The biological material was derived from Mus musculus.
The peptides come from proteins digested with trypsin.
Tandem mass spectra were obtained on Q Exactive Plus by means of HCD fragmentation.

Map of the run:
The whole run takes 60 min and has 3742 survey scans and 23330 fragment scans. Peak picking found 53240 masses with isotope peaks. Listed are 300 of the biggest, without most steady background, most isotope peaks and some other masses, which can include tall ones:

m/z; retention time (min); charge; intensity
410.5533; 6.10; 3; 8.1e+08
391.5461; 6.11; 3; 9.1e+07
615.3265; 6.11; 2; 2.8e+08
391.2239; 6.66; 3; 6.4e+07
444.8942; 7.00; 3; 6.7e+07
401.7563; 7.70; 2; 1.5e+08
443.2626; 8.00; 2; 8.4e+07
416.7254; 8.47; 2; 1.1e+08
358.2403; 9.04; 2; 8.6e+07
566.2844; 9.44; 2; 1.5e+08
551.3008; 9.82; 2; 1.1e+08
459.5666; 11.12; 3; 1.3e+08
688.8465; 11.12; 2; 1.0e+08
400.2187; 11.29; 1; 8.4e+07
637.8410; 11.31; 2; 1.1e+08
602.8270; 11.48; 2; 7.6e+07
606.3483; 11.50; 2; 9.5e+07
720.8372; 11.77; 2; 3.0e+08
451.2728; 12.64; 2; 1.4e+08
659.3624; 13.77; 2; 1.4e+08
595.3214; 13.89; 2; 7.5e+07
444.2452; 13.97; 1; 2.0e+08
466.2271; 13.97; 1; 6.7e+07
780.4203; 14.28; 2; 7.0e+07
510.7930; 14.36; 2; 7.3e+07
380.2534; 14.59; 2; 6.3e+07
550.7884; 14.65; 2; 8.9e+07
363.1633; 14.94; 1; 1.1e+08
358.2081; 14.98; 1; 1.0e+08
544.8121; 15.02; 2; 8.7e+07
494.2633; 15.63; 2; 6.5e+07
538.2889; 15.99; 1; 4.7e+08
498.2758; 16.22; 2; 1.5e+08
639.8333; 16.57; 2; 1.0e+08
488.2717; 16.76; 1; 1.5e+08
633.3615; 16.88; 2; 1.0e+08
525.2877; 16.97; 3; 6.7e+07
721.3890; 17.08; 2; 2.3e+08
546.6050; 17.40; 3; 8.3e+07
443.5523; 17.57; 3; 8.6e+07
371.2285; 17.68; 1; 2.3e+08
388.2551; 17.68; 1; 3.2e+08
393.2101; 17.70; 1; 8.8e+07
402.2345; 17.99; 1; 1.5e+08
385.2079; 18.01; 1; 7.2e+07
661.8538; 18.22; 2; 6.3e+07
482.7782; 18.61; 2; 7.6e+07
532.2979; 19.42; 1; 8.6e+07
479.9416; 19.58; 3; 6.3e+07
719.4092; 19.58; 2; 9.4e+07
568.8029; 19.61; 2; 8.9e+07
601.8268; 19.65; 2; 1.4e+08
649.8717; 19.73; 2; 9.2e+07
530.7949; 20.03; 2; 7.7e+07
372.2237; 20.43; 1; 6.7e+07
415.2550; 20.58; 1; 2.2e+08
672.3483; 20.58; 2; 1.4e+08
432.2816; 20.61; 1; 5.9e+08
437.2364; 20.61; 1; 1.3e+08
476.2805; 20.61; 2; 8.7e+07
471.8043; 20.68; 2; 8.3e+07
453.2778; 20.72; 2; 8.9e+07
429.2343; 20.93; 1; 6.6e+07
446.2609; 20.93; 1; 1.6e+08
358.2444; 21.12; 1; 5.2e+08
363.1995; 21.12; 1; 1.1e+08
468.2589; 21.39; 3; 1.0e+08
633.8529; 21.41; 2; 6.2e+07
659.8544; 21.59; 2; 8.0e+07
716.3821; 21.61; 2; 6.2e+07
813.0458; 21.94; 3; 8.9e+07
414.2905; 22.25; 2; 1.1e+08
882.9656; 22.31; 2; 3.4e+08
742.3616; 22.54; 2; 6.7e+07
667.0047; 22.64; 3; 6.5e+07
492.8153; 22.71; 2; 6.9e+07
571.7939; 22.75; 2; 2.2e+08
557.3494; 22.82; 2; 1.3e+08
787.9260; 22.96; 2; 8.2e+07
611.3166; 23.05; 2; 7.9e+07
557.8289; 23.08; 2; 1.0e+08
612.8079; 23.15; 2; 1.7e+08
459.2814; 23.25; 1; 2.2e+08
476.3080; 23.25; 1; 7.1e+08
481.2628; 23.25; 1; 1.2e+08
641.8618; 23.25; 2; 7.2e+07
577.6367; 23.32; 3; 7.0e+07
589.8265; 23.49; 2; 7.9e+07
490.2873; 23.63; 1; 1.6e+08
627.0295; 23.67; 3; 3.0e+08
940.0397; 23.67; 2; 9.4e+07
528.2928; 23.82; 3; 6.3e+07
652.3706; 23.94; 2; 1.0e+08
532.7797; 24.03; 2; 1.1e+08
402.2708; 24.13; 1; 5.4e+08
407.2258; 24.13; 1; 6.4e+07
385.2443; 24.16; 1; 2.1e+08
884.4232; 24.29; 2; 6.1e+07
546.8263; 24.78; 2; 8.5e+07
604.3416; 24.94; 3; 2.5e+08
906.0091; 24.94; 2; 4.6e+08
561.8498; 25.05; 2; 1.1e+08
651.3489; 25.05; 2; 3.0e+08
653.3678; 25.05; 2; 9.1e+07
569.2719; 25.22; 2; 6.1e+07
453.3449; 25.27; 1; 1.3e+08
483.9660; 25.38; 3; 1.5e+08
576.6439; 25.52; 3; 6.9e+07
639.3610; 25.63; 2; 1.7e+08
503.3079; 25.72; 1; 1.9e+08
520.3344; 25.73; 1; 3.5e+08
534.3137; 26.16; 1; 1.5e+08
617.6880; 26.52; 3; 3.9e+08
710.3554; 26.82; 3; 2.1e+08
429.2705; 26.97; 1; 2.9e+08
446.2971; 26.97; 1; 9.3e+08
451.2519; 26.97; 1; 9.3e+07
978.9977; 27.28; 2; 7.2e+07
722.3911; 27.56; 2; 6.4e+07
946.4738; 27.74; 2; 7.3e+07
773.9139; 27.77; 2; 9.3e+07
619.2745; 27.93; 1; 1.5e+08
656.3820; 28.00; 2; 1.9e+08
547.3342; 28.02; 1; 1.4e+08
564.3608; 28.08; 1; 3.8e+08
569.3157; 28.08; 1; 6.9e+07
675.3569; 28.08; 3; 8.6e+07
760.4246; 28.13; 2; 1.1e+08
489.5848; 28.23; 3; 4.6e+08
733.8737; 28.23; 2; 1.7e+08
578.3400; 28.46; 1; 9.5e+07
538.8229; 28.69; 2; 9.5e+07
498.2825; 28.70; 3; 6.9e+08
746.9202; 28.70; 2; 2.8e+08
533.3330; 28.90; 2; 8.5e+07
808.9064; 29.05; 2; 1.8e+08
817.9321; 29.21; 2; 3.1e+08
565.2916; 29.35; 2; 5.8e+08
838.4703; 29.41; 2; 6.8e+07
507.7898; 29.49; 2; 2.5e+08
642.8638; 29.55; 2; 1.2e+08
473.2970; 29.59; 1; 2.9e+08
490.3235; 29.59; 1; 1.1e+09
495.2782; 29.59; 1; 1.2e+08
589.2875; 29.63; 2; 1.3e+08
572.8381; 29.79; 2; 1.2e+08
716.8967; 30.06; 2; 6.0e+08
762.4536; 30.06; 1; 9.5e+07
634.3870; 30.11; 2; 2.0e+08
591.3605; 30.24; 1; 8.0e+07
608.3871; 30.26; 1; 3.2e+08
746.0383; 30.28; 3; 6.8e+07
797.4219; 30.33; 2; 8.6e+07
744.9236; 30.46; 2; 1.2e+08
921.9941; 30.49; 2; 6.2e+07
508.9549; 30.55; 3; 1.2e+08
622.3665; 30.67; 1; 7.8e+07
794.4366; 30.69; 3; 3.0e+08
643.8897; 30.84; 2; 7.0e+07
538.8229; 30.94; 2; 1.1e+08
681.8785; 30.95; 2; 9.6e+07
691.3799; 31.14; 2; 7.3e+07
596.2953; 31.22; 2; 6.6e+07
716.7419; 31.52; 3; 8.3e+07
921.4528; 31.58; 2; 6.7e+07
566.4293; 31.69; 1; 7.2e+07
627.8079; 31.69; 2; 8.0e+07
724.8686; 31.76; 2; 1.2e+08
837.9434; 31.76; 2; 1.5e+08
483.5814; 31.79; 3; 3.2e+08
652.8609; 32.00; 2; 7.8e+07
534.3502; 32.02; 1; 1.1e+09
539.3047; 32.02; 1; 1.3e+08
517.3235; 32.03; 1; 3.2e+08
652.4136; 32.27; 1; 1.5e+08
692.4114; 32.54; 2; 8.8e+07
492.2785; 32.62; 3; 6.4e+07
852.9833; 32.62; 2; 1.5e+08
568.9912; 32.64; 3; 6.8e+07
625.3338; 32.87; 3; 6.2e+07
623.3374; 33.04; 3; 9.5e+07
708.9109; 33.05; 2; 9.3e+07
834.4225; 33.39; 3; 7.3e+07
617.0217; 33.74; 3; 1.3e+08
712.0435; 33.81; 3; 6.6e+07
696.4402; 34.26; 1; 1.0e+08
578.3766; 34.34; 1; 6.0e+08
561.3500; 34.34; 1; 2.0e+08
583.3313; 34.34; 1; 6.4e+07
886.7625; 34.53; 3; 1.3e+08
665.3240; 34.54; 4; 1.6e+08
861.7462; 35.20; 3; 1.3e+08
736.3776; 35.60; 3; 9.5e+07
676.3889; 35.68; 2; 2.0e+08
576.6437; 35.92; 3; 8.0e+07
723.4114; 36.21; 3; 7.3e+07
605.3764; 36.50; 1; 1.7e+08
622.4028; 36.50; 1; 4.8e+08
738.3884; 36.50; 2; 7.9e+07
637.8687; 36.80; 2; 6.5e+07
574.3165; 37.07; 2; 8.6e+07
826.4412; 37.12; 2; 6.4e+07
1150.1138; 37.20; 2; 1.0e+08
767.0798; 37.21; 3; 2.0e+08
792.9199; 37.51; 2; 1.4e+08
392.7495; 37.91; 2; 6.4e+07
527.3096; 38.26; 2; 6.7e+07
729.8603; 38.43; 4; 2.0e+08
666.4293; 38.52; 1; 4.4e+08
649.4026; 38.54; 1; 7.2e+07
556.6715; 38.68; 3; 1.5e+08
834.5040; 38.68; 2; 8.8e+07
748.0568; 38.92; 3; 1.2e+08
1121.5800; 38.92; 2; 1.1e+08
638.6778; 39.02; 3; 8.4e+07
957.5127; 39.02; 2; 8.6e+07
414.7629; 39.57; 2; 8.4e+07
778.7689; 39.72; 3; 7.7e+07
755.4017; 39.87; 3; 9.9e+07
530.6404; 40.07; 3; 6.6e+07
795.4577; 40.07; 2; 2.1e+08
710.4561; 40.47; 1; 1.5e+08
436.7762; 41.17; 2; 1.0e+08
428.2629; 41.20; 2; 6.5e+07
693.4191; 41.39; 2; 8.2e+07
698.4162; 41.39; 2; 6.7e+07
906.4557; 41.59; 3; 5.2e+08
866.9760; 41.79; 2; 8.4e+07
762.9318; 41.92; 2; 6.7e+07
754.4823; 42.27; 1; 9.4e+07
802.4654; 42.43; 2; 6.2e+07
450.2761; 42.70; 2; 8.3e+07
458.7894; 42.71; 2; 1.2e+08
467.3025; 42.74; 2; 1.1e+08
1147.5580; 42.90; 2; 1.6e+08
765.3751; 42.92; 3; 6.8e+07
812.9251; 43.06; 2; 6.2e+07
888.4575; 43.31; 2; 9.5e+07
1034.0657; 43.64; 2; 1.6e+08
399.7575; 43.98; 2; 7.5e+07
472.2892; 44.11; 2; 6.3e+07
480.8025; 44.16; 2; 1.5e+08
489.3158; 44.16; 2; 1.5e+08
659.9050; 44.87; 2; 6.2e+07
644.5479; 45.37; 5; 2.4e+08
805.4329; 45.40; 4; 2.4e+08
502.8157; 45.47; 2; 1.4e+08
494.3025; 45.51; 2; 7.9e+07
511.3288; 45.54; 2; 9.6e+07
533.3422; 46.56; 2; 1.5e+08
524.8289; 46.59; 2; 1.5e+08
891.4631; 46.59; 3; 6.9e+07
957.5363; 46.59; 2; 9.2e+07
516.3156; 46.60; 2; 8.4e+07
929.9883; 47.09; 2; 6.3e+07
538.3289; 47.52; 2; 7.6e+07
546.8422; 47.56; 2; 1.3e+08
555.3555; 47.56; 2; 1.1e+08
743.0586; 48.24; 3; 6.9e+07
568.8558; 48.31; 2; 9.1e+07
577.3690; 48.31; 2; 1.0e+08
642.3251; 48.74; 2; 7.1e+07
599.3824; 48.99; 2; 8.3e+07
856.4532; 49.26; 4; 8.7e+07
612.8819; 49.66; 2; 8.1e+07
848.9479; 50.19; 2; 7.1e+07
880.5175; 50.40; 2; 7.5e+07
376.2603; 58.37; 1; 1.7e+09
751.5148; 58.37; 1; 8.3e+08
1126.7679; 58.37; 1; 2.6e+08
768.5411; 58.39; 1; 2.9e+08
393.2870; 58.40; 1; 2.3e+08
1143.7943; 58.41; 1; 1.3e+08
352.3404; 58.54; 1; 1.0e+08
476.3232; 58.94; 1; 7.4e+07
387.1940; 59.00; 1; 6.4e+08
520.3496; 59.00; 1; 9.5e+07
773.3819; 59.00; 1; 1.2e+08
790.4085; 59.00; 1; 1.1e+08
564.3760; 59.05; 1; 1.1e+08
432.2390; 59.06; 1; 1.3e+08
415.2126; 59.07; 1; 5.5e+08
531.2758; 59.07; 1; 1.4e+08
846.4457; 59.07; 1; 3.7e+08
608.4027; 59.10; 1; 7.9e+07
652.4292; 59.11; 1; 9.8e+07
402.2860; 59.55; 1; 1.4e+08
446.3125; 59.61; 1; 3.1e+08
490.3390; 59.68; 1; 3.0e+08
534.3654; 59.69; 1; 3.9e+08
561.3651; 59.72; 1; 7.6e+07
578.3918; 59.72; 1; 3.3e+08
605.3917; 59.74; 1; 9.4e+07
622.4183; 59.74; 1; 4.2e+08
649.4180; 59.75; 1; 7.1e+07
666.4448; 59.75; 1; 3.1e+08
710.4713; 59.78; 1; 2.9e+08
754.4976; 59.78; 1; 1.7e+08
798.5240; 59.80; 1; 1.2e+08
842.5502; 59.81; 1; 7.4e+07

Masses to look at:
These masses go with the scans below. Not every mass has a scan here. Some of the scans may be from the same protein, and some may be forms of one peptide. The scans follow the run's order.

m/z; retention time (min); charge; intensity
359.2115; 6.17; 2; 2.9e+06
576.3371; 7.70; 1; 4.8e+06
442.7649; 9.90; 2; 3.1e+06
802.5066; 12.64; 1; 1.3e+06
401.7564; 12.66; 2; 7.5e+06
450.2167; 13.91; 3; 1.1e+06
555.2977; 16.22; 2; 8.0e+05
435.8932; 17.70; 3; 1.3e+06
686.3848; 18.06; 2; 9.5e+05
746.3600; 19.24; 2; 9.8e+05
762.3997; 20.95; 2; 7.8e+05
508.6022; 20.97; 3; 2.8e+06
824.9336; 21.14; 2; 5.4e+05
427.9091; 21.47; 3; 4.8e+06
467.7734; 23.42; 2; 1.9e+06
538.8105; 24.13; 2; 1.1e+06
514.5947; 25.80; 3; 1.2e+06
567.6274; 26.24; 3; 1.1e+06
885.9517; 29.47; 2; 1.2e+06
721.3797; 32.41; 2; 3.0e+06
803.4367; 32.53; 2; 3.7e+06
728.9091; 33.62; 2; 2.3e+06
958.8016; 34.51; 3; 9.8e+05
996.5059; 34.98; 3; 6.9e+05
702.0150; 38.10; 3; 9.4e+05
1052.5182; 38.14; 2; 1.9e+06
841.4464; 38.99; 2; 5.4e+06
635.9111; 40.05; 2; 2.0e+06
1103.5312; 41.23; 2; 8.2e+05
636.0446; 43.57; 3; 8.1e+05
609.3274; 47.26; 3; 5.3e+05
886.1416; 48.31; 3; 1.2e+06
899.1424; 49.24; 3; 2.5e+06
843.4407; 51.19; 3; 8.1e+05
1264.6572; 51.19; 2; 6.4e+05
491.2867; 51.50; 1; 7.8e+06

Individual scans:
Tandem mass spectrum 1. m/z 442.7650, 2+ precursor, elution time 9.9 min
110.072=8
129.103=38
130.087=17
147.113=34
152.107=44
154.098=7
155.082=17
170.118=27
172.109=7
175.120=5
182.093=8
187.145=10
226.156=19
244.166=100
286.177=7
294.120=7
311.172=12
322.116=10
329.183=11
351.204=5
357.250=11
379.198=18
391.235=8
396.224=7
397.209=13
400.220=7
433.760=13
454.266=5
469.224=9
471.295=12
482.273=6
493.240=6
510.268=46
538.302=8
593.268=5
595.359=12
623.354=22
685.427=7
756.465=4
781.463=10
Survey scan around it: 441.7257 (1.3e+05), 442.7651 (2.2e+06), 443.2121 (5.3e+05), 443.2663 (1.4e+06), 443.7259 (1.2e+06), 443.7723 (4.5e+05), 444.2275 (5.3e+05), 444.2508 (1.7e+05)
Labelled peaks:
mz,ion
147.113,y1
244.166,y2
357.250,y3
471.295,y4
685.427,y5
756.465,y6
129.103,y1-H2O
130.087,y1-NH3
226.156,y2-H2O
454.266,y4-NH3
182.093,b2-H2O
396.224,b3-H2O
397.209,b3-NH3
510.268,b4-H2O
623.354,b5-H2O
172.109,a2
433.760,precursor-H2O^2+
286.177,int. AK[hydroxyisobutyryl]
329.183,int. K[hydroxyisobutyryl]N
400.220,int. AK[hydroxyisobutyryl]N
What it could be:
1. QAK[hydroxyisobutyryl]NLPK [good]

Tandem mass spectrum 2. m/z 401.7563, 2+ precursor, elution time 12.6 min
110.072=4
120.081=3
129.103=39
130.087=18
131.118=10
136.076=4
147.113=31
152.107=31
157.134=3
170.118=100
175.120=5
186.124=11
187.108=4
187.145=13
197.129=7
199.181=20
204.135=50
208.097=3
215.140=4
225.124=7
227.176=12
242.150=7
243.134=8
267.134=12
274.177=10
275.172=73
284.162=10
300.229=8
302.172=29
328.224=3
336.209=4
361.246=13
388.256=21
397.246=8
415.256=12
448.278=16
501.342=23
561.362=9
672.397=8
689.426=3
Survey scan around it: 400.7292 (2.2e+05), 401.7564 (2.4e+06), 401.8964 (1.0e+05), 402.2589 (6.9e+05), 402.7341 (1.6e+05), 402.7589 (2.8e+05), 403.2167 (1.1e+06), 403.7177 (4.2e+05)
Labelled peaks:
mz,ion
147.113,y1
204.135,y2
275.172,y3
388.256,y4
501.342,y5
302.172,b2
415.256,b3
129.103,y1-H2O
130.087,y1-NH3
186.124,y2-H2O
187.108,y2-NH3
284.162,b2-H2O
397.246,b3-H2O
274.177,a2
199.181,int. LI-CO
227.176,int. LI
242.150,int. IAG
300.229,int. K[hydroxyisobutyryl]L-CO
328.224,int. K[hydroxyisobutyryl]L
What it could be:
1. SK[hydroxyisobutyryl]LIAGK [good]

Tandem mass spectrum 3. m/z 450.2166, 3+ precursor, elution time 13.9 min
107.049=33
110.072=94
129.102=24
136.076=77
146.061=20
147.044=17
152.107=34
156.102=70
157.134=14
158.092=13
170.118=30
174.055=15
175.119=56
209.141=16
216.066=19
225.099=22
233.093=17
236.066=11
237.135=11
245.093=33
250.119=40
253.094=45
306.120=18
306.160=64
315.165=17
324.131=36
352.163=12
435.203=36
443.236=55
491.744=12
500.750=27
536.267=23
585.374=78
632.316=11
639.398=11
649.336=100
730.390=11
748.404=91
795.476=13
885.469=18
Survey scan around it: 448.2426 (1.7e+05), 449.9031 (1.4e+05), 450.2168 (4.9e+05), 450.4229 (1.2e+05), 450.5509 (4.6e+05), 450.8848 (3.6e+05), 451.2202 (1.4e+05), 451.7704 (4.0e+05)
Labelled peaks:
mz,ion
175.119,y1
306.160,y2
435.203,y3
649.336,y4
748.404,y5
885.469,y6
443.236,y6^2+
500.750,y7^2+
536.267,y8^2+
158.092,y1-NH3
730.390,y5-H2O
491.744,y7-H2O^2+
250.119,a2
209.141,int. HV-CO
225.099,int. DH-CO
237.135,int. HV
253.094,int. DH
324.131,int. ADH
352.163,int. DHV
110.072,Imm-H
136.076,Imm-Y
What it could be:
1. NYADHVK[hydroxyisobutyryl]EMR [good]

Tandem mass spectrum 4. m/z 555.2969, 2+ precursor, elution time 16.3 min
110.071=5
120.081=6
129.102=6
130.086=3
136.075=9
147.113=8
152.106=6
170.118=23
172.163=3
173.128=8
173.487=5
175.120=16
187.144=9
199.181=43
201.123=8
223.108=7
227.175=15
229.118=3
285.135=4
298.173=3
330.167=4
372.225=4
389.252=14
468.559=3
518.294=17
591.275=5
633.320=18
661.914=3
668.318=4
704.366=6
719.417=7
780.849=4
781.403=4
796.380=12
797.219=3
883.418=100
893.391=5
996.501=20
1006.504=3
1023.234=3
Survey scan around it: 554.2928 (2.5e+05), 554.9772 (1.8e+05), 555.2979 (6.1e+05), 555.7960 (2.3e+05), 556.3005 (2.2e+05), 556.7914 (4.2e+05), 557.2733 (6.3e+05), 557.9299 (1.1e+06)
Labelled peaks:
mz,ion
175.120,y1
389.252,y2
518.294,y3
633.320,y4
796.380,y5
883.418,y6
996.501,y7
227.175,b2
372.225,y2-NH3
199.181,a2
173.128,int. LS-CO
201.123,int. LS
136.075,Imm-Y
What it could be:
1. ILSYDEK[hydroxyisobutyryl]R [good]

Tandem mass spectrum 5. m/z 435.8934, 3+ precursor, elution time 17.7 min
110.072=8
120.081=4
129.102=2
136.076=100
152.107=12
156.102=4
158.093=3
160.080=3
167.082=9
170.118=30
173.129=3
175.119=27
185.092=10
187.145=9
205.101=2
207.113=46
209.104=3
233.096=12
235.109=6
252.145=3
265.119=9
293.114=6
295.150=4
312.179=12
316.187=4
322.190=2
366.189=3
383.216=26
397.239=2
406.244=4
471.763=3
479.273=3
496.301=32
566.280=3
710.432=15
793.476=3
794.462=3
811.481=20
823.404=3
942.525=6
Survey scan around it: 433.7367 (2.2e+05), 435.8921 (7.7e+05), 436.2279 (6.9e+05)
Labelled peaks:
mz,ion
175.119,y1
312.179,y2
383.216,y3
496.301,y4
710.432,y5
811.481,y6
406.244,y6^2+
942.525,y7
471.763,y7^2+
235.109,b2
566.280,b9^2+
158.093,y1-NH3
295.150,y2-NH3
366.189,y3-NH3
479.273,y4-NH3
793.476,y6-H2O
794.462,y6-NH3
397.239,y6-H2O^2+
207.113,a2
205.101,int. MT-CO
209.104,int. AH
233.096,int. MT
265.119,int. YE-CO
293.114,int. YE
316.187,int. TK[hydroxyisobutyryl]
322.190,int. LAH
110.072,Imm-H
136.076,Imm-Y
What it could be:
1. AYEMTK[hydroxyisobutyryl]LAHR [good]

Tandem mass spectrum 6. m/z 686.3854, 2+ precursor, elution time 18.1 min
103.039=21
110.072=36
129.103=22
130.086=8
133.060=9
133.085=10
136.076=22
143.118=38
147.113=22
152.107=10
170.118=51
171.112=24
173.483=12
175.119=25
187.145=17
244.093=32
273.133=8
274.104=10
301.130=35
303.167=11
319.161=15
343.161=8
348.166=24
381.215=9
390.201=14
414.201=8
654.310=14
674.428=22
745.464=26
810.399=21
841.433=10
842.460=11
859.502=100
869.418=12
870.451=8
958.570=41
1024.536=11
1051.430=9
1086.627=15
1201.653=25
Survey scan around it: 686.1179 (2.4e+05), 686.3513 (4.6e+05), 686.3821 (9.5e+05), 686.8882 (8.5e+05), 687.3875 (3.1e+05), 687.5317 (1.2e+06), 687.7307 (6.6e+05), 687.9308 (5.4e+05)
Labelled peaks:
mz,ion
175.119,y1
674.428,y5
745.464,y6
859.502,y7
958.570,y8
1086.627,y9
1201.653,y10
171.112,b2
414.201,b4
842.460,y7-NH3
143.118,a2
244.093,int. DQ
343.161,int. VDQ
What it could be:
1. AVDQVNASK[hydroxyisobutyryl]VVR [good]

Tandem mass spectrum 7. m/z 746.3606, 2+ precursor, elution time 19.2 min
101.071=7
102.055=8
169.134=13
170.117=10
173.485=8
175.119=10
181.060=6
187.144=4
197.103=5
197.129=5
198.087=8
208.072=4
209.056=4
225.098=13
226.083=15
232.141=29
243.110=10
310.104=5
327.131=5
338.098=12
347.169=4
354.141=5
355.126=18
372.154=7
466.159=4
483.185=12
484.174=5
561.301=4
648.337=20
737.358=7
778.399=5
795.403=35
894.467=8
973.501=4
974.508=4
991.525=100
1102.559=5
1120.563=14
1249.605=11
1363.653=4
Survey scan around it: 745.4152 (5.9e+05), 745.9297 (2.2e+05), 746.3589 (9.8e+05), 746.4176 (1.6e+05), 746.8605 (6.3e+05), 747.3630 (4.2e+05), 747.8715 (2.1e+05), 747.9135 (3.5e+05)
Labelled peaks:
mz,ion
175.119,y1
232.141,y2
347.169,y3
561.301,y4
648.337,y5
795.403,y6
894.467,y7
991.525,y8
1120.563,y9
1249.605,y10
1363.653,y11
243.110,b2
372.154,b3
973.501,y8-H2O
974.508,y8-NH3
1102.559,y9-H2O
225.098,b2-H2O
226.083,b2-NH3
354.141,b3-H2O
355.126,b3-NH3
483.185,b4-H2O
484.174,b4-NH3
101.071,a1
737.358,precursor-H2O^2+
169.134,int. PV-CO
197.129,int. PV
102.055,Imm-E
What it could be:
1. QNEEPVFSK[hydroxyisobutyryl]DGR [good]

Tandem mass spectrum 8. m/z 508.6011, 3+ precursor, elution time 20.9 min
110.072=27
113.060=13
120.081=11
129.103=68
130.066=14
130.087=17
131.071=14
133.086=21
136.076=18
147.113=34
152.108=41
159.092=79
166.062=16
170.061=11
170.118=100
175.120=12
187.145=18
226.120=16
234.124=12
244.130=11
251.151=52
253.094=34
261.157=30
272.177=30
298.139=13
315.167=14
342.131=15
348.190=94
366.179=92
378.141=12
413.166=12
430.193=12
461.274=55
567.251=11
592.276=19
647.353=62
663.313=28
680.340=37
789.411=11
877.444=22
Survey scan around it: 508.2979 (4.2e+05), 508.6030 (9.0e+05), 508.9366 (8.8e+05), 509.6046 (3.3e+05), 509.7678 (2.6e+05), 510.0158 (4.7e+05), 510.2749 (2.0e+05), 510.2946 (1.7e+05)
Labelled peaks:
mz,ion
147.113,y1
261.157,y2
348.190,y3
461.274,y4
647.353,y5
251.151,b2
366.179,b3
592.276,b5
663.313,b6
877.444,b7
129.103,y1-H2O
130.087,y1-NH3
244.130,y2-NH3
680.340,b11-H2O^2+
253.094,int. HD
298.139,int. PEA
315.167,int. ISN
342.131,int. DPE
413.166,int. DPEA
110.072,Imm-H
159.092,Imm-W
What it could be:
1. IHDPEAK[hydroxyisobutyryl]WISNK [good]

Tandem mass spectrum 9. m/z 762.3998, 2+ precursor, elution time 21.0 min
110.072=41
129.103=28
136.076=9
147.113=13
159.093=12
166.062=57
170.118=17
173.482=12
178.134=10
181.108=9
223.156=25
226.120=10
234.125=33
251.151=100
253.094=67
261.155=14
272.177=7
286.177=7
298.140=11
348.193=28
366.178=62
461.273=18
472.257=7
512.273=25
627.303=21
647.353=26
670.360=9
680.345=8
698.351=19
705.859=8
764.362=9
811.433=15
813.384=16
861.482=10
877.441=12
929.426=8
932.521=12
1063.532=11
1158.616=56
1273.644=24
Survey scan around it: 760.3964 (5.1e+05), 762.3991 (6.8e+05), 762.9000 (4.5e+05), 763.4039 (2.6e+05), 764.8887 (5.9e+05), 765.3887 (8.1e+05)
Same neutral mass as scan 8, at another charge and at about the same time. Shared peaks include scan 8's b2, b3, b7, y1, y2, y3, y4 and y5.
Labelled peaks:
mz,ion
147.113,y1
261.155,y2
348.193,y3
461.273,y4
647.353,y5
861.482,y6
932.521,y7
1158.616,y9
1273.644,y10
705.859,y11^2+
251.151,b2
366.178,b3
877.441,b7
1063.532,b8
129.103,y1-H2O
680.345,b11-H2O^2+
223.156,a2
253.094,int. HD
286.177,int. AK[hydroxyisobutyryl]
298.140,int. PEA
472.257,int. AK[hydroxyisobutyryl]W
512.273,int. PEAK[hydroxyisobutyryl]
698.351,int. PEAK[hydroxyisobutyryl]W
811.433,int. PEAK[hydroxyisobutyryl]WI
110.072,Imm-H
159.093,Imm-W
What it could be:
1. IHDPEAK[hydroxyisobutyryl]WISNK [good]

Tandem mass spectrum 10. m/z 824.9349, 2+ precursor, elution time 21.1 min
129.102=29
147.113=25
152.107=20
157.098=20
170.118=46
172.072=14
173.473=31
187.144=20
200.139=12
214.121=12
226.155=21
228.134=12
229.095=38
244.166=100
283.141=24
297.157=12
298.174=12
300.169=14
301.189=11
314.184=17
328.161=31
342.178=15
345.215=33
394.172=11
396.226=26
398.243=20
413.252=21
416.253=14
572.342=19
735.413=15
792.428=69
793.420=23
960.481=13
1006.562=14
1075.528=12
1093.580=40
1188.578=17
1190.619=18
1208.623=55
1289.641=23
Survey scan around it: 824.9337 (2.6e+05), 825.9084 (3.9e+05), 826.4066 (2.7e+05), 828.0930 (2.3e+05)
Labelled peaks:
mz,ion
147.113,y1
244.166,y2
345.215,y3
416.253,y4
572.342,y6
735.413,y7
792.428,y8
1006.562,y9
1093.580,y10
1208.623,y11
157.098,b2
214.121,b3
328.161,b4
226.155,y2-H2O
398.243,y4-H2O
1190.619,y11-H2O
129.102,a2
300.169,a4
172.072,int. GN
200.139,int. NL-CO
228.134,int. NL
229.095,int. GGN
342.178,int. GGNL
What it could be:
1. VGGNLDSK[hydroxyisobutyryl]GYGVATPK [good]

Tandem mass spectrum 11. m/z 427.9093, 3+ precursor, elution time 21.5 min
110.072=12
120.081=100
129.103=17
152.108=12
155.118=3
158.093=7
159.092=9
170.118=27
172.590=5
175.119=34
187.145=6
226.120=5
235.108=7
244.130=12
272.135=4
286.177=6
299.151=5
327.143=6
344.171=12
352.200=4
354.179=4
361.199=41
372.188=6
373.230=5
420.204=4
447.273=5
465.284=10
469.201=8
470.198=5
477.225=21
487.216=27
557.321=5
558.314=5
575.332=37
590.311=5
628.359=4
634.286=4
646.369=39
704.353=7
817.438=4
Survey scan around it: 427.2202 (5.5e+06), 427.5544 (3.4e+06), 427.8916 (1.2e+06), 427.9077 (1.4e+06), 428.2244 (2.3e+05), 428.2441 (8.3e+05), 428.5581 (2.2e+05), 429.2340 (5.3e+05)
Labelled peaks:
mz,ion
175.119,y1
420.204,y3
477.225,y4
590.311,y5
704.353,y6
817.438,y7
465.284,b3
158.093,y1-NH3
272.135,y2-NH3
344.171,y6-NH3^2+
447.273,b3-H2O
110.072,Imm-H
What it could be:
1. LK[hydroxyisobutyryl]HLNLGMNR [fair]

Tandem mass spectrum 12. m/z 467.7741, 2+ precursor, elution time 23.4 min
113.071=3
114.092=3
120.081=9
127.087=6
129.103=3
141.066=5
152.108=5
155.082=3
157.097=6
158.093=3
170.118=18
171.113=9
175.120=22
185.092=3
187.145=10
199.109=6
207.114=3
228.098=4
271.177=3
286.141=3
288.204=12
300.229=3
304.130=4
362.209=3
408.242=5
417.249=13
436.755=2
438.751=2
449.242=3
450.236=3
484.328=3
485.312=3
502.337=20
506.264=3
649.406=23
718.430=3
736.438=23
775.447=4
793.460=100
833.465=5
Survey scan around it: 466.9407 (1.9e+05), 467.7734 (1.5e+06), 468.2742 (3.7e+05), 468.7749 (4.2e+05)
Labelled peaks:
mz,ion
175.120,y1
288.204,y2
502.337,y3
649.406,y4
157.097,b2
286.141,b3
158.093,y1-NH3
271.177,y2-NH3
484.328,y3-H2O
485.312,y3-NH3
129.103,a2
120.081,Imm-F
What it could be:
1. VGEFK[hydroxyisobutyryl]LR [good]

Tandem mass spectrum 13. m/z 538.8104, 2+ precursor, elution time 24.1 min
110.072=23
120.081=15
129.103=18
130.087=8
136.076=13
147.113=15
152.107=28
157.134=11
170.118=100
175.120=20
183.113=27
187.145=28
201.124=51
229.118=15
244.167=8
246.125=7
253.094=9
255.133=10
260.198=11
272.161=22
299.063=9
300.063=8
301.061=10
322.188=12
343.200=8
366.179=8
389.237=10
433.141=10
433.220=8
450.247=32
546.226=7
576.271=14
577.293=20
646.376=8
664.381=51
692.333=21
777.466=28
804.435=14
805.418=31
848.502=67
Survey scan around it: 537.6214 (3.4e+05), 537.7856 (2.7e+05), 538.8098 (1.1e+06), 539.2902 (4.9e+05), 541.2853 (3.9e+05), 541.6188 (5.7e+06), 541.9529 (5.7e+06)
Labelled peaks:
mz,ion
175.120,y1
322.188,y2
450.247,y3
664.381,y4
777.466,y5
389.237,y5^2+
848.502,y6
229.118,b2
433.220,y3-NH3
201.124,a2
272.161,a3
343.200,int. K[hydroxyisobutyryl]Q
120.081,Imm-F
What it could be:
1. EVALK[hydroxyisobutyryl]QFR [tentative]
2. LDALQTFIR [speculative]

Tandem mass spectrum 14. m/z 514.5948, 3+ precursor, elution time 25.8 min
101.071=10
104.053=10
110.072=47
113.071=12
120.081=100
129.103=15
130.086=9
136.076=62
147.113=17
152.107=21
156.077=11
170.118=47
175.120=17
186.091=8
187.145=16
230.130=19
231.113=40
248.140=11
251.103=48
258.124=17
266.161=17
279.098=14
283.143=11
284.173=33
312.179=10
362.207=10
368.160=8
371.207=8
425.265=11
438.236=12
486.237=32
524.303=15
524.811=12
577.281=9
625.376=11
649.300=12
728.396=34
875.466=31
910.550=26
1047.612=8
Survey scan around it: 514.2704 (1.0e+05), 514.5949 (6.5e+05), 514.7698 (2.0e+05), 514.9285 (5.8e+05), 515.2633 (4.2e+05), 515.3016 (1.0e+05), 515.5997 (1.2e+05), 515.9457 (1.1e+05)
Labelled peaks:
mz,ion
147.113,y1
284.173,y2
728.396,y5
875.466,y6
438.236,y6^2+
577.281,y8^2+
129.103,y1-H2O
130.086,y1-NH3
266.161,y2-H2O
258.124,b2-H2O
371.207,b3-H2O
486.237,b4-H2O
649.300,b5-H2O
101.071,a1
248.140,a2
251.103,int. DY-CO
279.098,int. DY
362.207,int. FK[hydroxyisobutyryl]
368.160,int. TEH
110.072,Imm-H
120.081,Imm-F
136.076,Imm-Y
What it could be:
1. QFLDYFK[hydroxyisobutyryl]TEHK [good]

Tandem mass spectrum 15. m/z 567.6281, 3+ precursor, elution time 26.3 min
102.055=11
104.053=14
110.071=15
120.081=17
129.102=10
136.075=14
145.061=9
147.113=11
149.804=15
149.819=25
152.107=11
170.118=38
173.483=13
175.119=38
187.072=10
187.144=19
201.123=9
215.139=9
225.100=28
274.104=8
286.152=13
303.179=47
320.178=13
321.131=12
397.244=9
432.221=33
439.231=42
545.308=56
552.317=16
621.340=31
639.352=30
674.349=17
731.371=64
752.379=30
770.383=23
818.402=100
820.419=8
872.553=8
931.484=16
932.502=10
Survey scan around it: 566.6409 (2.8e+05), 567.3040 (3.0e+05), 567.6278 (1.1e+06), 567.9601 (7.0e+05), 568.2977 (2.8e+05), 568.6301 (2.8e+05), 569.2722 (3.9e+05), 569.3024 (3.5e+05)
Labelled peaks:
mz,ion
175.119,y1
303.179,y2
432.221,y3
545.308,y4
674.349,y5
731.371,y6
818.402,y7
931.484,y8
225.100,b2
439.231,b3
552.317,b4
639.352,b5
320.178,b5^2+
770.383,b6
286.152,y2-NH3
621.340,b5-H2O
752.379,b6-H2O
145.061,int. SG
187.072,int. GE
201.123,int. LS
274.104,int. SGE
102.055,Imm-E
104.053,Imm-M
110.071,Imm-H
What it could be:
1. SHK[hydroxyisobutyryl]LSMLSGELEQR [good]

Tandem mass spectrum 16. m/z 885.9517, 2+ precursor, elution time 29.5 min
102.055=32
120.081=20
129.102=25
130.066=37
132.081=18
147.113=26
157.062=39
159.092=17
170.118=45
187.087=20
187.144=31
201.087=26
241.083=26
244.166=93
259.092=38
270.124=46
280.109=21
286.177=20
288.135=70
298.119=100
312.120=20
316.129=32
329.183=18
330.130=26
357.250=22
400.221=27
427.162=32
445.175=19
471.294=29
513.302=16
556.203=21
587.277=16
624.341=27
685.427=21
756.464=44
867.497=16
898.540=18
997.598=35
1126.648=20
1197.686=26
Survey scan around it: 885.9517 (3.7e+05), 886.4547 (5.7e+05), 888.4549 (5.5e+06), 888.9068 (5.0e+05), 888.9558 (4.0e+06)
Relative to scan 1, the neutral mass is about 886.37 Da heavier. Recurring here: scan 1's y1, y2, y3, y4, y5 and y6.
Labelled peaks:
mz,ion
147.113,y1
244.166,y2
357.250,y3
471.294,y4
685.427,y5
756.464,y6
997.598,y8
1126.648,y9
1197.686,y10
316.129,b2
445.175,b3
129.102,y1-H2O
867.497,y7-NH3
298.119,b2-H2O
427.162,b3-H2O
556.203,b4-H2O
102.055,a1
288.135,a2
201.087,int. EA
241.083,int. EE-H2O
259.092,int. EE
286.177,int. AK[hydroxyisobutyryl]
312.120,int. EEA-H2O
329.183,int. K[hydroxyisobutyryl]N
330.130,int. EEA
400.221,int. AK[hydroxyisobutyryl]N
513.302,int. AK[hydroxyisobutyryl]NL
159.092,Imm-W
What it could be:
1. EWEEAELQAK[hydroxyisobutyryl]NLPK [good]

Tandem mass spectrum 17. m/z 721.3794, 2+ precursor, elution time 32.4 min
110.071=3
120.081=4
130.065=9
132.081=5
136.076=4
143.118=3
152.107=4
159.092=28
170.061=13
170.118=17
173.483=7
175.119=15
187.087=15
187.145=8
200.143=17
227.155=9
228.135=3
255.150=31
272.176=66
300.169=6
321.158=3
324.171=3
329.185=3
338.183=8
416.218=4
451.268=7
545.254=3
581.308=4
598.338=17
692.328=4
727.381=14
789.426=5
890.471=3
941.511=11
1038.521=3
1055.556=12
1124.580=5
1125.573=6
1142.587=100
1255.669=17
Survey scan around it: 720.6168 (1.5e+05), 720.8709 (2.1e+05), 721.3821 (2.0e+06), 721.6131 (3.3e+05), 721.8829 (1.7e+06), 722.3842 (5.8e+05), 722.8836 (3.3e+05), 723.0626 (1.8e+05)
Labelled peaks:
mz,ion
175.119,y1
338.183,y2
451.268,y3
598.338,y4
727.381,y5
941.511,y6
1055.556,y7
1142.587,y8
1255.669,y9
300.169,b2
321.158,y2-NH3
581.308,y4-NH3
1038.521,y7-NH3
1124.580,y8-H2O
272.176,a2
329.185,int. NK[hydroxyisobutyryl]
416.218,int. SNK[hydroxyisobutyryl]
545.254,int. SNK[hydroxyisobutyryl]E
120.081,Imm-F
136.076,Imm-Y
159.092,Imm-W
What it could be:
1. WISNK[hydroxyisobutyryl]EFIYR [good]

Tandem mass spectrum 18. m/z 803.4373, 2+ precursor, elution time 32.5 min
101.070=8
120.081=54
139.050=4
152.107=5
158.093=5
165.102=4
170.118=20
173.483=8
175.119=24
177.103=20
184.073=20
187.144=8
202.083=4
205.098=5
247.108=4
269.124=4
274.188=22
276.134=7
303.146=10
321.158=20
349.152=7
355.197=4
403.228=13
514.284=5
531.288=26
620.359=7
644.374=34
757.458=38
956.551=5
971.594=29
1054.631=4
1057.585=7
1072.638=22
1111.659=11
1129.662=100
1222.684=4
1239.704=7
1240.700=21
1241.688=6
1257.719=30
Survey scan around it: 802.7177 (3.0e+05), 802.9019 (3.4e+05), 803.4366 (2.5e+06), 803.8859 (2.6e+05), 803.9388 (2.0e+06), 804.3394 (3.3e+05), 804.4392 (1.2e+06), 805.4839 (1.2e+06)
Labelled peaks:
mz,ion
175.119,y1
274.188,y2
403.228,y3
531.288,y4
644.374,y5
757.458,y6
971.594,y7
1072.638,y8
1129.662,y9
1257.719,y10
202.083,b3
349.152,b4
158.093,y1-NH3
1054.631,y8-H2O
1111.659,y9-H2O
1239.704,y10-H2O
1240.700,y10-NH3
620.359,y10-H2O^2+
184.073,b3-H2O
321.158,a4
177.103,int. GF-CO
205.098,int. GF
276.134,int. FQ
101.070,Imm-Q
120.081,Imm-F
What it could be:
1. GSGFQGTK[hydroxyisobutyryl]LLQEVR [good]

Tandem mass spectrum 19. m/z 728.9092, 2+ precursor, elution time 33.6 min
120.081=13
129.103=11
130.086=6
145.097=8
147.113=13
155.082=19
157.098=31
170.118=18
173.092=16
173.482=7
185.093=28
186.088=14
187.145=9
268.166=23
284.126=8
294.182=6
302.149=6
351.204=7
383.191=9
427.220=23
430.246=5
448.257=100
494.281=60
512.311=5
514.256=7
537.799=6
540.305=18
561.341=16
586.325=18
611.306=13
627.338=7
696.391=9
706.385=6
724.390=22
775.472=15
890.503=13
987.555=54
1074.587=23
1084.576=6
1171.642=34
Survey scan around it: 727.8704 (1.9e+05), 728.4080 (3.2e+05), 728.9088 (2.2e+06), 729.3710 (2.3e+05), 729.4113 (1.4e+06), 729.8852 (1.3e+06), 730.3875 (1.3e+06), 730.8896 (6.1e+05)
Labelled peaks:
mz,ion
147.113,y1
294.182,y2
351.204,y3
448.257,y4
561.341,y5
775.472,y6
890.503,y7
987.555,y8
494.281,y8^2+
1074.587,y9
537.799,y9^2+
1171.642,y10
586.325,y10^2+
173.092,b2
129.103,y1-H2O
130.086,y1-NH3
430.246,y4-H2O
155.082,b2-H2O
268.166,b3-H2O
145.097,a2
157.098,int. PS-CO
185.093,int. PS
302.149,int. PGF
427.220,int. PDK[hydroxyisobutyryl]
514.256,int. SPDK[hydroxyisobutyryl]
540.305,int. PDK[hydroxyisobutyryl]L
611.306,int. PSPDK[hydroxyisobutyryl]
724.390,int. PSPDK[hydroxyisobutyryl]L
120.081,Imm-F
What it could be:
1. ATLPSPDK[hydroxyisobutyryl]LPGFK [good]

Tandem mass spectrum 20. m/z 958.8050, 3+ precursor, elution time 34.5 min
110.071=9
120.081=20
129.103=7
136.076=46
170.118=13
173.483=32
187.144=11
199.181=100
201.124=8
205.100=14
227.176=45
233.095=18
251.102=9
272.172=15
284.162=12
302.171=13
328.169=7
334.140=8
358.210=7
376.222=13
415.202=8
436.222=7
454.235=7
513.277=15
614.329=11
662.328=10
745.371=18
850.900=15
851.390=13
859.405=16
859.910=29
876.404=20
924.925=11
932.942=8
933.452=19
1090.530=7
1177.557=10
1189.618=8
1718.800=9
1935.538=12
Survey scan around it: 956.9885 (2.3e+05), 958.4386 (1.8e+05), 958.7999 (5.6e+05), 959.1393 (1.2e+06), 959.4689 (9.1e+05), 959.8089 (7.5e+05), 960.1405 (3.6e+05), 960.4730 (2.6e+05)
Labelled peaks:
mz,ion
376.222,y3
513.277,y4
614.329,y5
745.371,y6
876.404,y7
1090.530,y8
1177.557,y9
859.405,y14^2+
932.942,y15^2+
227.176,b2
129.103,y1-H2O
358.210,y3-H2O
850.900,y14-NH3^2+
199.181,a2
201.124,int. SL
205.100,int. TM-CO
233.095,int. TM
251.102,int. YS
284.162,int. SK[hydroxyisobutyryl]-H2O
302.171,int. SK[hydroxyisobutyryl]
110.071,Imm-H
120.081,Imm-F
136.076,Imm-Y
859.910,y14^2+ iso1
What it could be:
1. LIYSTSLTMFPTNNNSK[hydroxyisobutyryl]MMTHQTK [tentative]

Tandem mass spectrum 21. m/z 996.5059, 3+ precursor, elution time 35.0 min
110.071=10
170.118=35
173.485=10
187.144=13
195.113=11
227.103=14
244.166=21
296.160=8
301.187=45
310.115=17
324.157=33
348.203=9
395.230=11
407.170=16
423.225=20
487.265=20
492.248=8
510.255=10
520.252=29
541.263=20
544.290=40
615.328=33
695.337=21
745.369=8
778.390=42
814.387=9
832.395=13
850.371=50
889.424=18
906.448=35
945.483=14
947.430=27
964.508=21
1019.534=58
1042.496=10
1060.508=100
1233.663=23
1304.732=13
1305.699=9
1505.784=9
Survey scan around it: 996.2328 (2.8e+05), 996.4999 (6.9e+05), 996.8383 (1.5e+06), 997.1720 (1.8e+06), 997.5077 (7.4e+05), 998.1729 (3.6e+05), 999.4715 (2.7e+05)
Labelled peaks:
mz,ion
244.166,y2
301.187,y3
487.265,y4
544.290,y5
615.328,y6
778.390,y7
906.448,y8
1019.534,y9
1233.663,y10
1505.784,y13
964.508,y17^2+
348.203,b3
520.252,b5
745.369,b7
832.395,b8
945.483,b9
1060.508,b10
889.424,y8-NH3
814.387,b8-H2O
1042.496,b10-H2O
195.113,int. PP
227.103,int. PE
310.115,int. HGD
324.157,int. PPE
407.170,int. PHGD
423.225,int. LDPP
510.255,int. PPEVS
541.263,int. PQSLD
110.071,Imm-H
What it could be:
1. IPHGDPQSLDPPEVSNAK[hydroxyisobutyryl]LQYAGWGPK [good]

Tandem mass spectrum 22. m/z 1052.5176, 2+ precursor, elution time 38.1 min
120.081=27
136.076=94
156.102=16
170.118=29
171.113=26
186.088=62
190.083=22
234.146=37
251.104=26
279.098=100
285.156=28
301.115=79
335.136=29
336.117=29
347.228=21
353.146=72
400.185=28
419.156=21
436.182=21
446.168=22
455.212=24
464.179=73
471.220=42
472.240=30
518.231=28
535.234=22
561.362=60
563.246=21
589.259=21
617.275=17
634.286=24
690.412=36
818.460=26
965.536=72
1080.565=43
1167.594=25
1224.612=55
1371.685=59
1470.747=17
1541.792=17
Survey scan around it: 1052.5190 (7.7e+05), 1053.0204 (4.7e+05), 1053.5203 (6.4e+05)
Labelled peaks:
mz,ion
234.146,y2
347.228,y3
561.362,y4
690.412,y5
818.460,y6
965.536,y7
1080.565,y8
1167.594,y9
1224.612,y10
1371.685,y11
1470.747,y12
1541.792,y13
279.098,b2
336.117,b3
464.179,b4
563.246,b5
634.286,b6
446.168,b4-H2O
251.104,a2
436.182,a4
171.113,int. VA
186.088,int. GQ
285.156,int. GQV
301.115,int. DGQ
400.185,int. DGQV
472.240,int. QEK[hydroxyisobutyryl]
120.081,Imm-F
136.076,Imm-Y
What it could be:
1. YDGQVAVFGSDFQEK[hydroxyisobutyryl]LSK [good]

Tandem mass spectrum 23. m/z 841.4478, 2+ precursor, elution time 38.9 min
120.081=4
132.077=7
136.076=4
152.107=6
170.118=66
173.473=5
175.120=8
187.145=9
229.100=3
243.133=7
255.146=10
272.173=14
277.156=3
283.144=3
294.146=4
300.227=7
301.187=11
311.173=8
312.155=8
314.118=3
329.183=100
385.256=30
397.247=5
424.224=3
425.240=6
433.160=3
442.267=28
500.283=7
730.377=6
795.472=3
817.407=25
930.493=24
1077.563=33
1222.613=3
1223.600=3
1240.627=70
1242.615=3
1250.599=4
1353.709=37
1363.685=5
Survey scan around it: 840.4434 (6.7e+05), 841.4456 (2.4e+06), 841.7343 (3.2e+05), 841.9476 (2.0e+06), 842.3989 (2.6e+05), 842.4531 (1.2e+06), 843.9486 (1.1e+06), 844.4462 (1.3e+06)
Labelled peaks:
mz,ion
175.120,y1
272.173,y2
385.256,y3
500.283,y4
730.377,y6
817.407,y7
930.493,y8
1077.563,y9
1240.627,y10
1353.709,y11
329.183,b2
442.267,b3
255.146,y2-NH3
1222.613,y10-H2O
1223.600,y10-NH3
311.173,b2-H2O
312.155,b2-NH3
425.240,b3-NH3
301.187,a2
277.156,int. IY
424.224,int. IYF
433.160,int. STED
120.081,Imm-F
136.076,Imm-Y
What it could be:
1. NK[hydroxyisobutyryl]IYFLSTEDLPR [good]

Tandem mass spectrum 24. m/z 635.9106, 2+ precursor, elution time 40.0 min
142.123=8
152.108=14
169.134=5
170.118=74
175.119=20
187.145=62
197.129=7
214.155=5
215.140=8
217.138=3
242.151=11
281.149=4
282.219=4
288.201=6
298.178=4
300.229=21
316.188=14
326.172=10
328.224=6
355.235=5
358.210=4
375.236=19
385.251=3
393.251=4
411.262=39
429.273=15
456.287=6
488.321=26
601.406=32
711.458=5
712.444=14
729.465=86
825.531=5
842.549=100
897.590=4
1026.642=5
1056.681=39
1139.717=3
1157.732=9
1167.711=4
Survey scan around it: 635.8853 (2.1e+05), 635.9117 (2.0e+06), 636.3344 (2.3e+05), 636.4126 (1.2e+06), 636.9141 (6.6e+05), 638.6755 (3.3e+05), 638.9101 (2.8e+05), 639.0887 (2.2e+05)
Labelled peaks:
mz,ion
175.119,y1
288.201,y2
375.236,y3
488.321,y4
601.406,y5
729.465,y6
842.549,y7
1056.681,y8
1157.732,y9
215.140,b2
429.273,b3
358.210,y3-NH3
711.458,y6-H2O
712.444,y6-NH3
1139.717,y9-H2O
197.129,b2-H2O
411.262,b3-H2O
187.145,a2
214.155,int. LQ-CO
242.151,int. LQ
298.178,int. TK[hydroxyisobutyryl]-H2O
300.229,int. K[hydroxyisobutyryl]L-CO
316.188,int. TK[hydroxyisobutyryl]
328.224,int. K[hydroxyisobutyryl]L
355.235,int. LQI
What it could be:
1. LTK[hydroxyisobutyryl]LQILSLR [good]

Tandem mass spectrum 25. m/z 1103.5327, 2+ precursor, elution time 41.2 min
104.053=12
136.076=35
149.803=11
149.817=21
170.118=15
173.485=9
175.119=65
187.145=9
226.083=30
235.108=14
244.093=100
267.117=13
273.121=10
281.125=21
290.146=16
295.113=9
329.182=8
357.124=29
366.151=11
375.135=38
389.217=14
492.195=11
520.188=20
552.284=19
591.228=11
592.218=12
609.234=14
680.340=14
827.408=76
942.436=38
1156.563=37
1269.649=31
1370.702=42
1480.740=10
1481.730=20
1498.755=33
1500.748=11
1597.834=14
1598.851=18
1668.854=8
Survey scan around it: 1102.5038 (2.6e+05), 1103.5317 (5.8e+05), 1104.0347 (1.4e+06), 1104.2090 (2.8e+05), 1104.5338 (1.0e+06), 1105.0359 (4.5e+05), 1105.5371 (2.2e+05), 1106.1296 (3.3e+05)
Labelled peaks:
mz,ion
175.119,y1
290.146,y2
389.217,y3
552.284,y4
680.340,y5
827.408,y6
942.436,y7
1156.563,y8
1269.649,y9
1370.702,y10
1498.755,y11
1597.834,y12
1668.854,y13
244.093,b2
375.135,b3
609.234,b5
273.121,y2-NH3
1480.740,y11-H2O
1481.730,y11-NH3
226.083,b2-H2O
357.124,b3-H2O
520.188,b4-H2O
591.228,b5-H2O
592.218,b5-NH3
235.108,int. YA
267.117,int. MY-CO
295.113,int. MY
329.182,int. VQT
366.151,int. MYA
104.053,Imm-M
136.076,Imm-Y
What it could be:
1. ENMYAVQTLK[hydroxyisobutyryl]DFQYVDR [good]

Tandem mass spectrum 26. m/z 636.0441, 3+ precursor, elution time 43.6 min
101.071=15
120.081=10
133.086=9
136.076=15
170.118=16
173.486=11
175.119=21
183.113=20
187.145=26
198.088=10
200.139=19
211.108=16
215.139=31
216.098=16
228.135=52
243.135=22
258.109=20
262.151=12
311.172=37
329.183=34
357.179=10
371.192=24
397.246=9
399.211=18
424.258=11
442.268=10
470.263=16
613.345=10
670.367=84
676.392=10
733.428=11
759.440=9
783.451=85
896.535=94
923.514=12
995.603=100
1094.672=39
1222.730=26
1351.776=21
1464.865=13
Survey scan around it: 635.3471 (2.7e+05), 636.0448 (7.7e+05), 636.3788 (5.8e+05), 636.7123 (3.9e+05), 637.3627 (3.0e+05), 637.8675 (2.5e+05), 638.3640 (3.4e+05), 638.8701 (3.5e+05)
Labelled peaks:
mz,ion
175.119,y1
262.151,y2
399.211,y3
613.345,y4
670.367,y5
783.451,y6
896.535,y7
995.603,y8
1094.672,y9
1222.730,y10
1351.776,y11
676.392,y11^2+
1464.865,y12
228.135,b2
329.183,b3
442.268,b4
211.108,b2-NH3
311.172,b3-H2O
424.258,b4-H2O
200.139,a2
187.145,int. TI-CO
198.088,int. NT-H2O
215.139,int. TI
216.098,int. NT
243.135,int. LE
258.109,int. EQ
357.179,int. EQV
371.192,int. LEQ
470.263,int. LEQV
101.071,Imm-Q
What it could be:
1. INTILEQVVILGK[hydroxyisobutyryl]HSR [good]

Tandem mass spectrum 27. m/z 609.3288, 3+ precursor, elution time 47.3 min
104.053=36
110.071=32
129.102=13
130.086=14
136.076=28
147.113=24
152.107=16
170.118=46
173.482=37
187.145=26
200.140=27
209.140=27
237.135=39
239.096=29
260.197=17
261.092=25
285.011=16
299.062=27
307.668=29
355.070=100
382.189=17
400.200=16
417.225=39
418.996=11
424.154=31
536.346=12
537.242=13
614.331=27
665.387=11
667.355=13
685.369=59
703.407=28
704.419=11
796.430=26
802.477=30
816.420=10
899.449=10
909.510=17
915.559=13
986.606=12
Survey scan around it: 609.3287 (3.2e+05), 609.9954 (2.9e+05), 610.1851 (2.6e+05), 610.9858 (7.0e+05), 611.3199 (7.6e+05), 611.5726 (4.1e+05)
Labelled peaks:
mz,ion
147.113,y1
260.197,y2
187.145,y3^2+
536.346,y4
665.387,y5
796.430,y6
909.510,y7
237.135,b2
400.200,b3
614.331,b4
307.668,b4^2+
685.369,b5
129.102,y1-H2O
130.086,y1-NH3
382.189,b3-H2O
667.355,b5-H2O
899.449,b7-H2O
209.140,a2
261.092,int. ME
424.154,int. MEY
537.242,int. LMEY
104.053,Imm-M
110.071,Imm-H
136.076,Imm-Y
What it could be:
1. HVYK[hydroxyisobutyryl]AMTLMEYLIK [good]

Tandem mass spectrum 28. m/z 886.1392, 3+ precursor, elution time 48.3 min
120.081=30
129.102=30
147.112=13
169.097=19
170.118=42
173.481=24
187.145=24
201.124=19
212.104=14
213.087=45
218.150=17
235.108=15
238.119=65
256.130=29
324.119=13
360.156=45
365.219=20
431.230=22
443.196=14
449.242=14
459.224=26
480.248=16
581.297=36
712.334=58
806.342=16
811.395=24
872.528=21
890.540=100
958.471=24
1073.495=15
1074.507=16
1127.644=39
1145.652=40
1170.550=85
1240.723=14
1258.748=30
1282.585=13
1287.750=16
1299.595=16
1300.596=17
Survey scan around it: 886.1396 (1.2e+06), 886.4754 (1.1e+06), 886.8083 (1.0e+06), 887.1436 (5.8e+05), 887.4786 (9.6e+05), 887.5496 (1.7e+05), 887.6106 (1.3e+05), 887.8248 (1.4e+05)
Labelled peaks:
mz,ion
147.112,y1
218.150,y2
365.219,y3
480.248,y4
581.297,y5
712.334,y6
811.395,y7
958.471,y8
1073.495,y9
1170.550,y10
1299.595,y11
890.540,b7
1145.652,b10
1258.748,b11
129.102,y1-H2O
201.124,y2-NH3
1282.585,y11-NH3
872.528,b7-H2O
1127.644,b10-H2O
1240.723,b11-H2O
169.097,int. PA
213.087,int. PD
235.108,int. SF
238.119,int. PAS-H2O
256.130,int. PAS
360.156,int. PDF
431.230,int. SFK[hydroxyisobutyryl]-H2O
449.242,int. SFK[hydroxyisobutyryl]
459.224,int. PDFV
120.081,Imm-F
1074.507,y9 iso1
1300.596,y11 iso1
What it could be:
1. KISFK[hydroxyisobutyryl]SLPASLVEPDFVMTDFAK [fair]
2. K[hydroxyisobutyryl]ISFKSLPASLVEPDFVMTDFAK [speculative]

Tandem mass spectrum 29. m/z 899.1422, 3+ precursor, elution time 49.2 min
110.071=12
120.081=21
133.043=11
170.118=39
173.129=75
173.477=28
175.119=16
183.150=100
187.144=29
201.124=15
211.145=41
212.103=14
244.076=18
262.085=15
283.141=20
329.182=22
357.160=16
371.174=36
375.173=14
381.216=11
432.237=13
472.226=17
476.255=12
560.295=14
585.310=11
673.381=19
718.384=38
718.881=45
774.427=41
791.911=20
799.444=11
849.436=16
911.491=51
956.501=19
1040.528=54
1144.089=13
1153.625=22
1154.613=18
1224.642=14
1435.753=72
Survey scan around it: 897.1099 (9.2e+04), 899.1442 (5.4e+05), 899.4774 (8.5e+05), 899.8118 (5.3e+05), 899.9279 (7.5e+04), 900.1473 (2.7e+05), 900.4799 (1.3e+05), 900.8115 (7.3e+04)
Labelled peaks:
mz,ion
175.119,y1
432.237,y3
560.295,y4
673.381,y5
774.427,y6
911.491,y7
1040.528,y8
1153.625,y9
1224.642,y10
1435.753,y12
718.384,y12^2+
791.911,y13^2+
201.124,b2
173.129,a2
183.150,int. IP-CO
211.145,int. IP
212.103,int. PN
244.076,int. C[Carbamidomethyl]T-H2O
262.085,int. C[Carbamidomethyl]T
283.141,int. PNA
329.182,int. K[hydroxyisobutyryl]N
357.160,int. IC[Carbamidomethyl]T-H2O
371.174,int. PIC[Carbamidomethyl]
375.173,int. IC[Carbamidomethyl]T
472.226,int. PIC[Carbamidomethyl]T
476.255,int. K[hydroxyisobutyryl]NF
585.310,int. PIC[Carbamidomethyl]TL
799.444,int. PIC[Carbamidomethyl]TLK[hydroxyisobutyryl]
110.071,Imm-H
120.081,Imm-F
133.043,Imm-C(cam)
718.881,y12^2+ iso1
What it could be:
1. SIPIC[Carbamidomethyl]TLK[hydroxyisobutyryl]NFPNAIEHTLQWAR [good]

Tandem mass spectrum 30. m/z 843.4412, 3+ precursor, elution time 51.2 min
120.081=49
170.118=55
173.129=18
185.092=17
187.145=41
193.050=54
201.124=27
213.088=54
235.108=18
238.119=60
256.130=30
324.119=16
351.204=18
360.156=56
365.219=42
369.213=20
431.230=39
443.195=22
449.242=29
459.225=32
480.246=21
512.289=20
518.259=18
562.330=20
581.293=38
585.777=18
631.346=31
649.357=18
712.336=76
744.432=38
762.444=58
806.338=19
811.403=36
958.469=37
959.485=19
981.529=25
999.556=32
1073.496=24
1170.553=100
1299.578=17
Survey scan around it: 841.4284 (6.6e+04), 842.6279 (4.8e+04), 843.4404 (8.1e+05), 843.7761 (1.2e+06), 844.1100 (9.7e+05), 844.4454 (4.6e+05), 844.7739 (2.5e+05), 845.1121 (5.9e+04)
Labelled peaks:
mz,ion
365.219,y3
480.246,y4
581.293,y5
712.336,y6
811.403,y7
958.469,y8
1073.496,y9
1170.553,y10
585.777,y10^2+
201.124,b2
562.330,b4
649.357,b5
762.444,b6
631.346,b5-H2O
744.432,b6-H2O
999.556,b9-H2O
173.129,a2
185.092,int. PD-CO
213.088,int. PD
235.108,int. SF
238.119,int. PAS-H2O
256.130,int. PAS
360.156,int. PDF
369.213,int. SLPA
431.230,int. SFK[hydroxyisobutyryl]-H2O
449.242,int. SFK[hydroxyisobutyryl]
459.225,int. PDFV
120.081,Imm-F
What it could be:
1. ISFK[hydroxyisobutyryl]SLPASLVEPDFVMTDFAK [good]

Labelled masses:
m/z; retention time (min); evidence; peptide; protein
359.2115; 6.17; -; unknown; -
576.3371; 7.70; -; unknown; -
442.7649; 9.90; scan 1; QAK[hydroxyisobutyryl]NLPK; Aplp2 (or a close relative)
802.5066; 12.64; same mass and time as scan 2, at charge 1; SK[hydroxyisobutyryl]LIAGK; Uba1 (or a close relative)
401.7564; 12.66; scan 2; SK[hydroxyisobutyryl]LIAGK; Uba1 (or a close relative)
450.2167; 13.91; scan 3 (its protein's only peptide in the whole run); NYADHVK[hydroxyisobutyryl]EMR; Fahd1 (rests on one peptide)
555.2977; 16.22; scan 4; ILSYDEK[hydroxyisobutyryl]R; Dpp6
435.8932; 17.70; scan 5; AYEMTK[hydroxyisobutyryl]LAHR; Dpp6
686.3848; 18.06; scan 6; AVDQVNASK[hydroxyisobutyryl]VVR; Ccdc92
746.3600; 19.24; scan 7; QNEEPVFSK[hydroxyisobutyryl]DGR; Dpp6
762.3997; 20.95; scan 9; IHDPEAK[hydroxyisobutyryl]WISNK; Dpp6
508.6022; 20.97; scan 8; IHDPEAK[hydroxyisobutyryl]WISNK; Dpp6
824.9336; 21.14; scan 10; VGGNLDSK[hydroxyisobutyryl]GYGVATPK; Gria3 (or a close relative)
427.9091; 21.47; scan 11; LK[hydroxyisobutyryl]HLNLGMNR (uncertain); Rsu1, if the peptide is right
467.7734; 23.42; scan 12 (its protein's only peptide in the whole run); VGEFK[hydroxyisobutyryl]LR; Protease 1 (P15636) of Achromobacter lyticus, a contaminant (rests on one peptide)
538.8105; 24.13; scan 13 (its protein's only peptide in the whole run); EVALK[hydroxyisobutyryl]QFR (uncertain); Atl2, if the peptide is right (rests on one peptide)
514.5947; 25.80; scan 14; QFLDYFK[hydroxyisobutyryl]TEHK; Uba1 (or a close relative)
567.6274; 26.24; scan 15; SHK[hydroxyisobutyryl]LSMLSGELEQR; Ccdc92
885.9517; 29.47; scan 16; EWEEAELQAK[hydroxyisobutyryl]NLPK; Aplp2
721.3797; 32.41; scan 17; WISNK[hydroxyisobutyryl]EFIYR; Dpp6
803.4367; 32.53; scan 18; GSGFQGTK[hydroxyisobutyryl]LLQEVR; Dpp6
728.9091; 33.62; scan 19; ATLPSPDK[hydroxyisobutyryl]LPGFK; Uba1
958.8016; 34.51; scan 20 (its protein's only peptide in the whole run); LIYSTSLTMFPTNNNSK[hydroxyisobutyryl]MMTHQTK (only a guess); mt-Nd2, if the peptide is right (rests on one peptide)
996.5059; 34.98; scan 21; IPHGDPQSLDPPEVSNAK[hydroxyisobutyryl]LQYAGWGPK; Dpp6
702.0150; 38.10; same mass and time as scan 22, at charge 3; YDGQVAVFGSDFQEK[hydroxyisobutyryl]LSK; Uba1
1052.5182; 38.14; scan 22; YDGQVAVFGSDFQEK[hydroxyisobutyryl]LSK; Uba1
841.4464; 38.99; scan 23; NK[hydroxyisobutyryl]IYFLSTEDLPR; Dpp6
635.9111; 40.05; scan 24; LTK[hydroxyisobutyryl]LQILSLR; Rsu1
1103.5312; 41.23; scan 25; ENMYAVQTLK[hydroxyisobutyryl]DFQYVDR; Epn1
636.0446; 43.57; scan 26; INTILEQVVILGK[hydroxyisobutyryl]HSR; Gria3
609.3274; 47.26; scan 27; HVYK[hydroxyisobutyryl]AMTLMEYLIK; Epn1
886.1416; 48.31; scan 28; KISFK[hydroxyisobutyryl]SLPASLVEPDFVMTDFAK (site uncertain); Uba1
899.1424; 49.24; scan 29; SIPIC[Carbamidomethyl]TLK[hydroxyisobutyryl]NFPNAIEHTLQWAR; Uba1
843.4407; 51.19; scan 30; ISFK[hydroxyisobutyryl]SLPASLVEPDFVMTDFAK; Uba1
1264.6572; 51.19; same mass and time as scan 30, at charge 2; ISFK[hydroxyisobutyryl]SLPASLVEPDFVMTDFAK; Uba1
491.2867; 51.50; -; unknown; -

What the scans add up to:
- Scans 1 and 16: 2 peptides of Amyloid beta precursor like protein 2 (Aplp2, Q06335). These scans cover residues 355-368 of its 707 residues. 1 of the peptides could also come from a close relative.
- Scans 2, 14, 19, 22, 28, 29 and 30: 7 peptides of Ubiquitin-like modifier-activating enzyme 1 (Uba1, Q02053). These scans cover residues 300-322, 451-468, 628-649, 831-843, 883-889 and 974-984 of its 1058 residues. 2 of the peptides could also come from a close relative.
- Scans 4, 5, 7, 8, 9, 17, 18, 21 and 23: 8 peptides of A-type potassium channel modulatory protein DPP6 (Dpp6, Q9Z218). These scans cover residues 82-98, 163-189, 372-383, 429-449, 603-616 and 705-714 of its 804 residues.
- Scans 6 and 15: 2 peptides of Coiled-coil domain-containing protein 92 (Ccdc92, Q8VDN4). These scans cover residues 121-134 and 294-305 of its 314 residues.
- Scans 10 and 26: 2 peptides of Glutamate receptor 3 (Gria3, Q9Z2W9). These scans cover residues 220-235 and 749-764 of its 888 residues. 1 of the peptides could also come from a close relative.
- Scans 25 and 27: 2 peptides of Epsin-1 (Epn1, Q80VP1). These scans cover residues 73-86 and 98-114 of its 575 residues.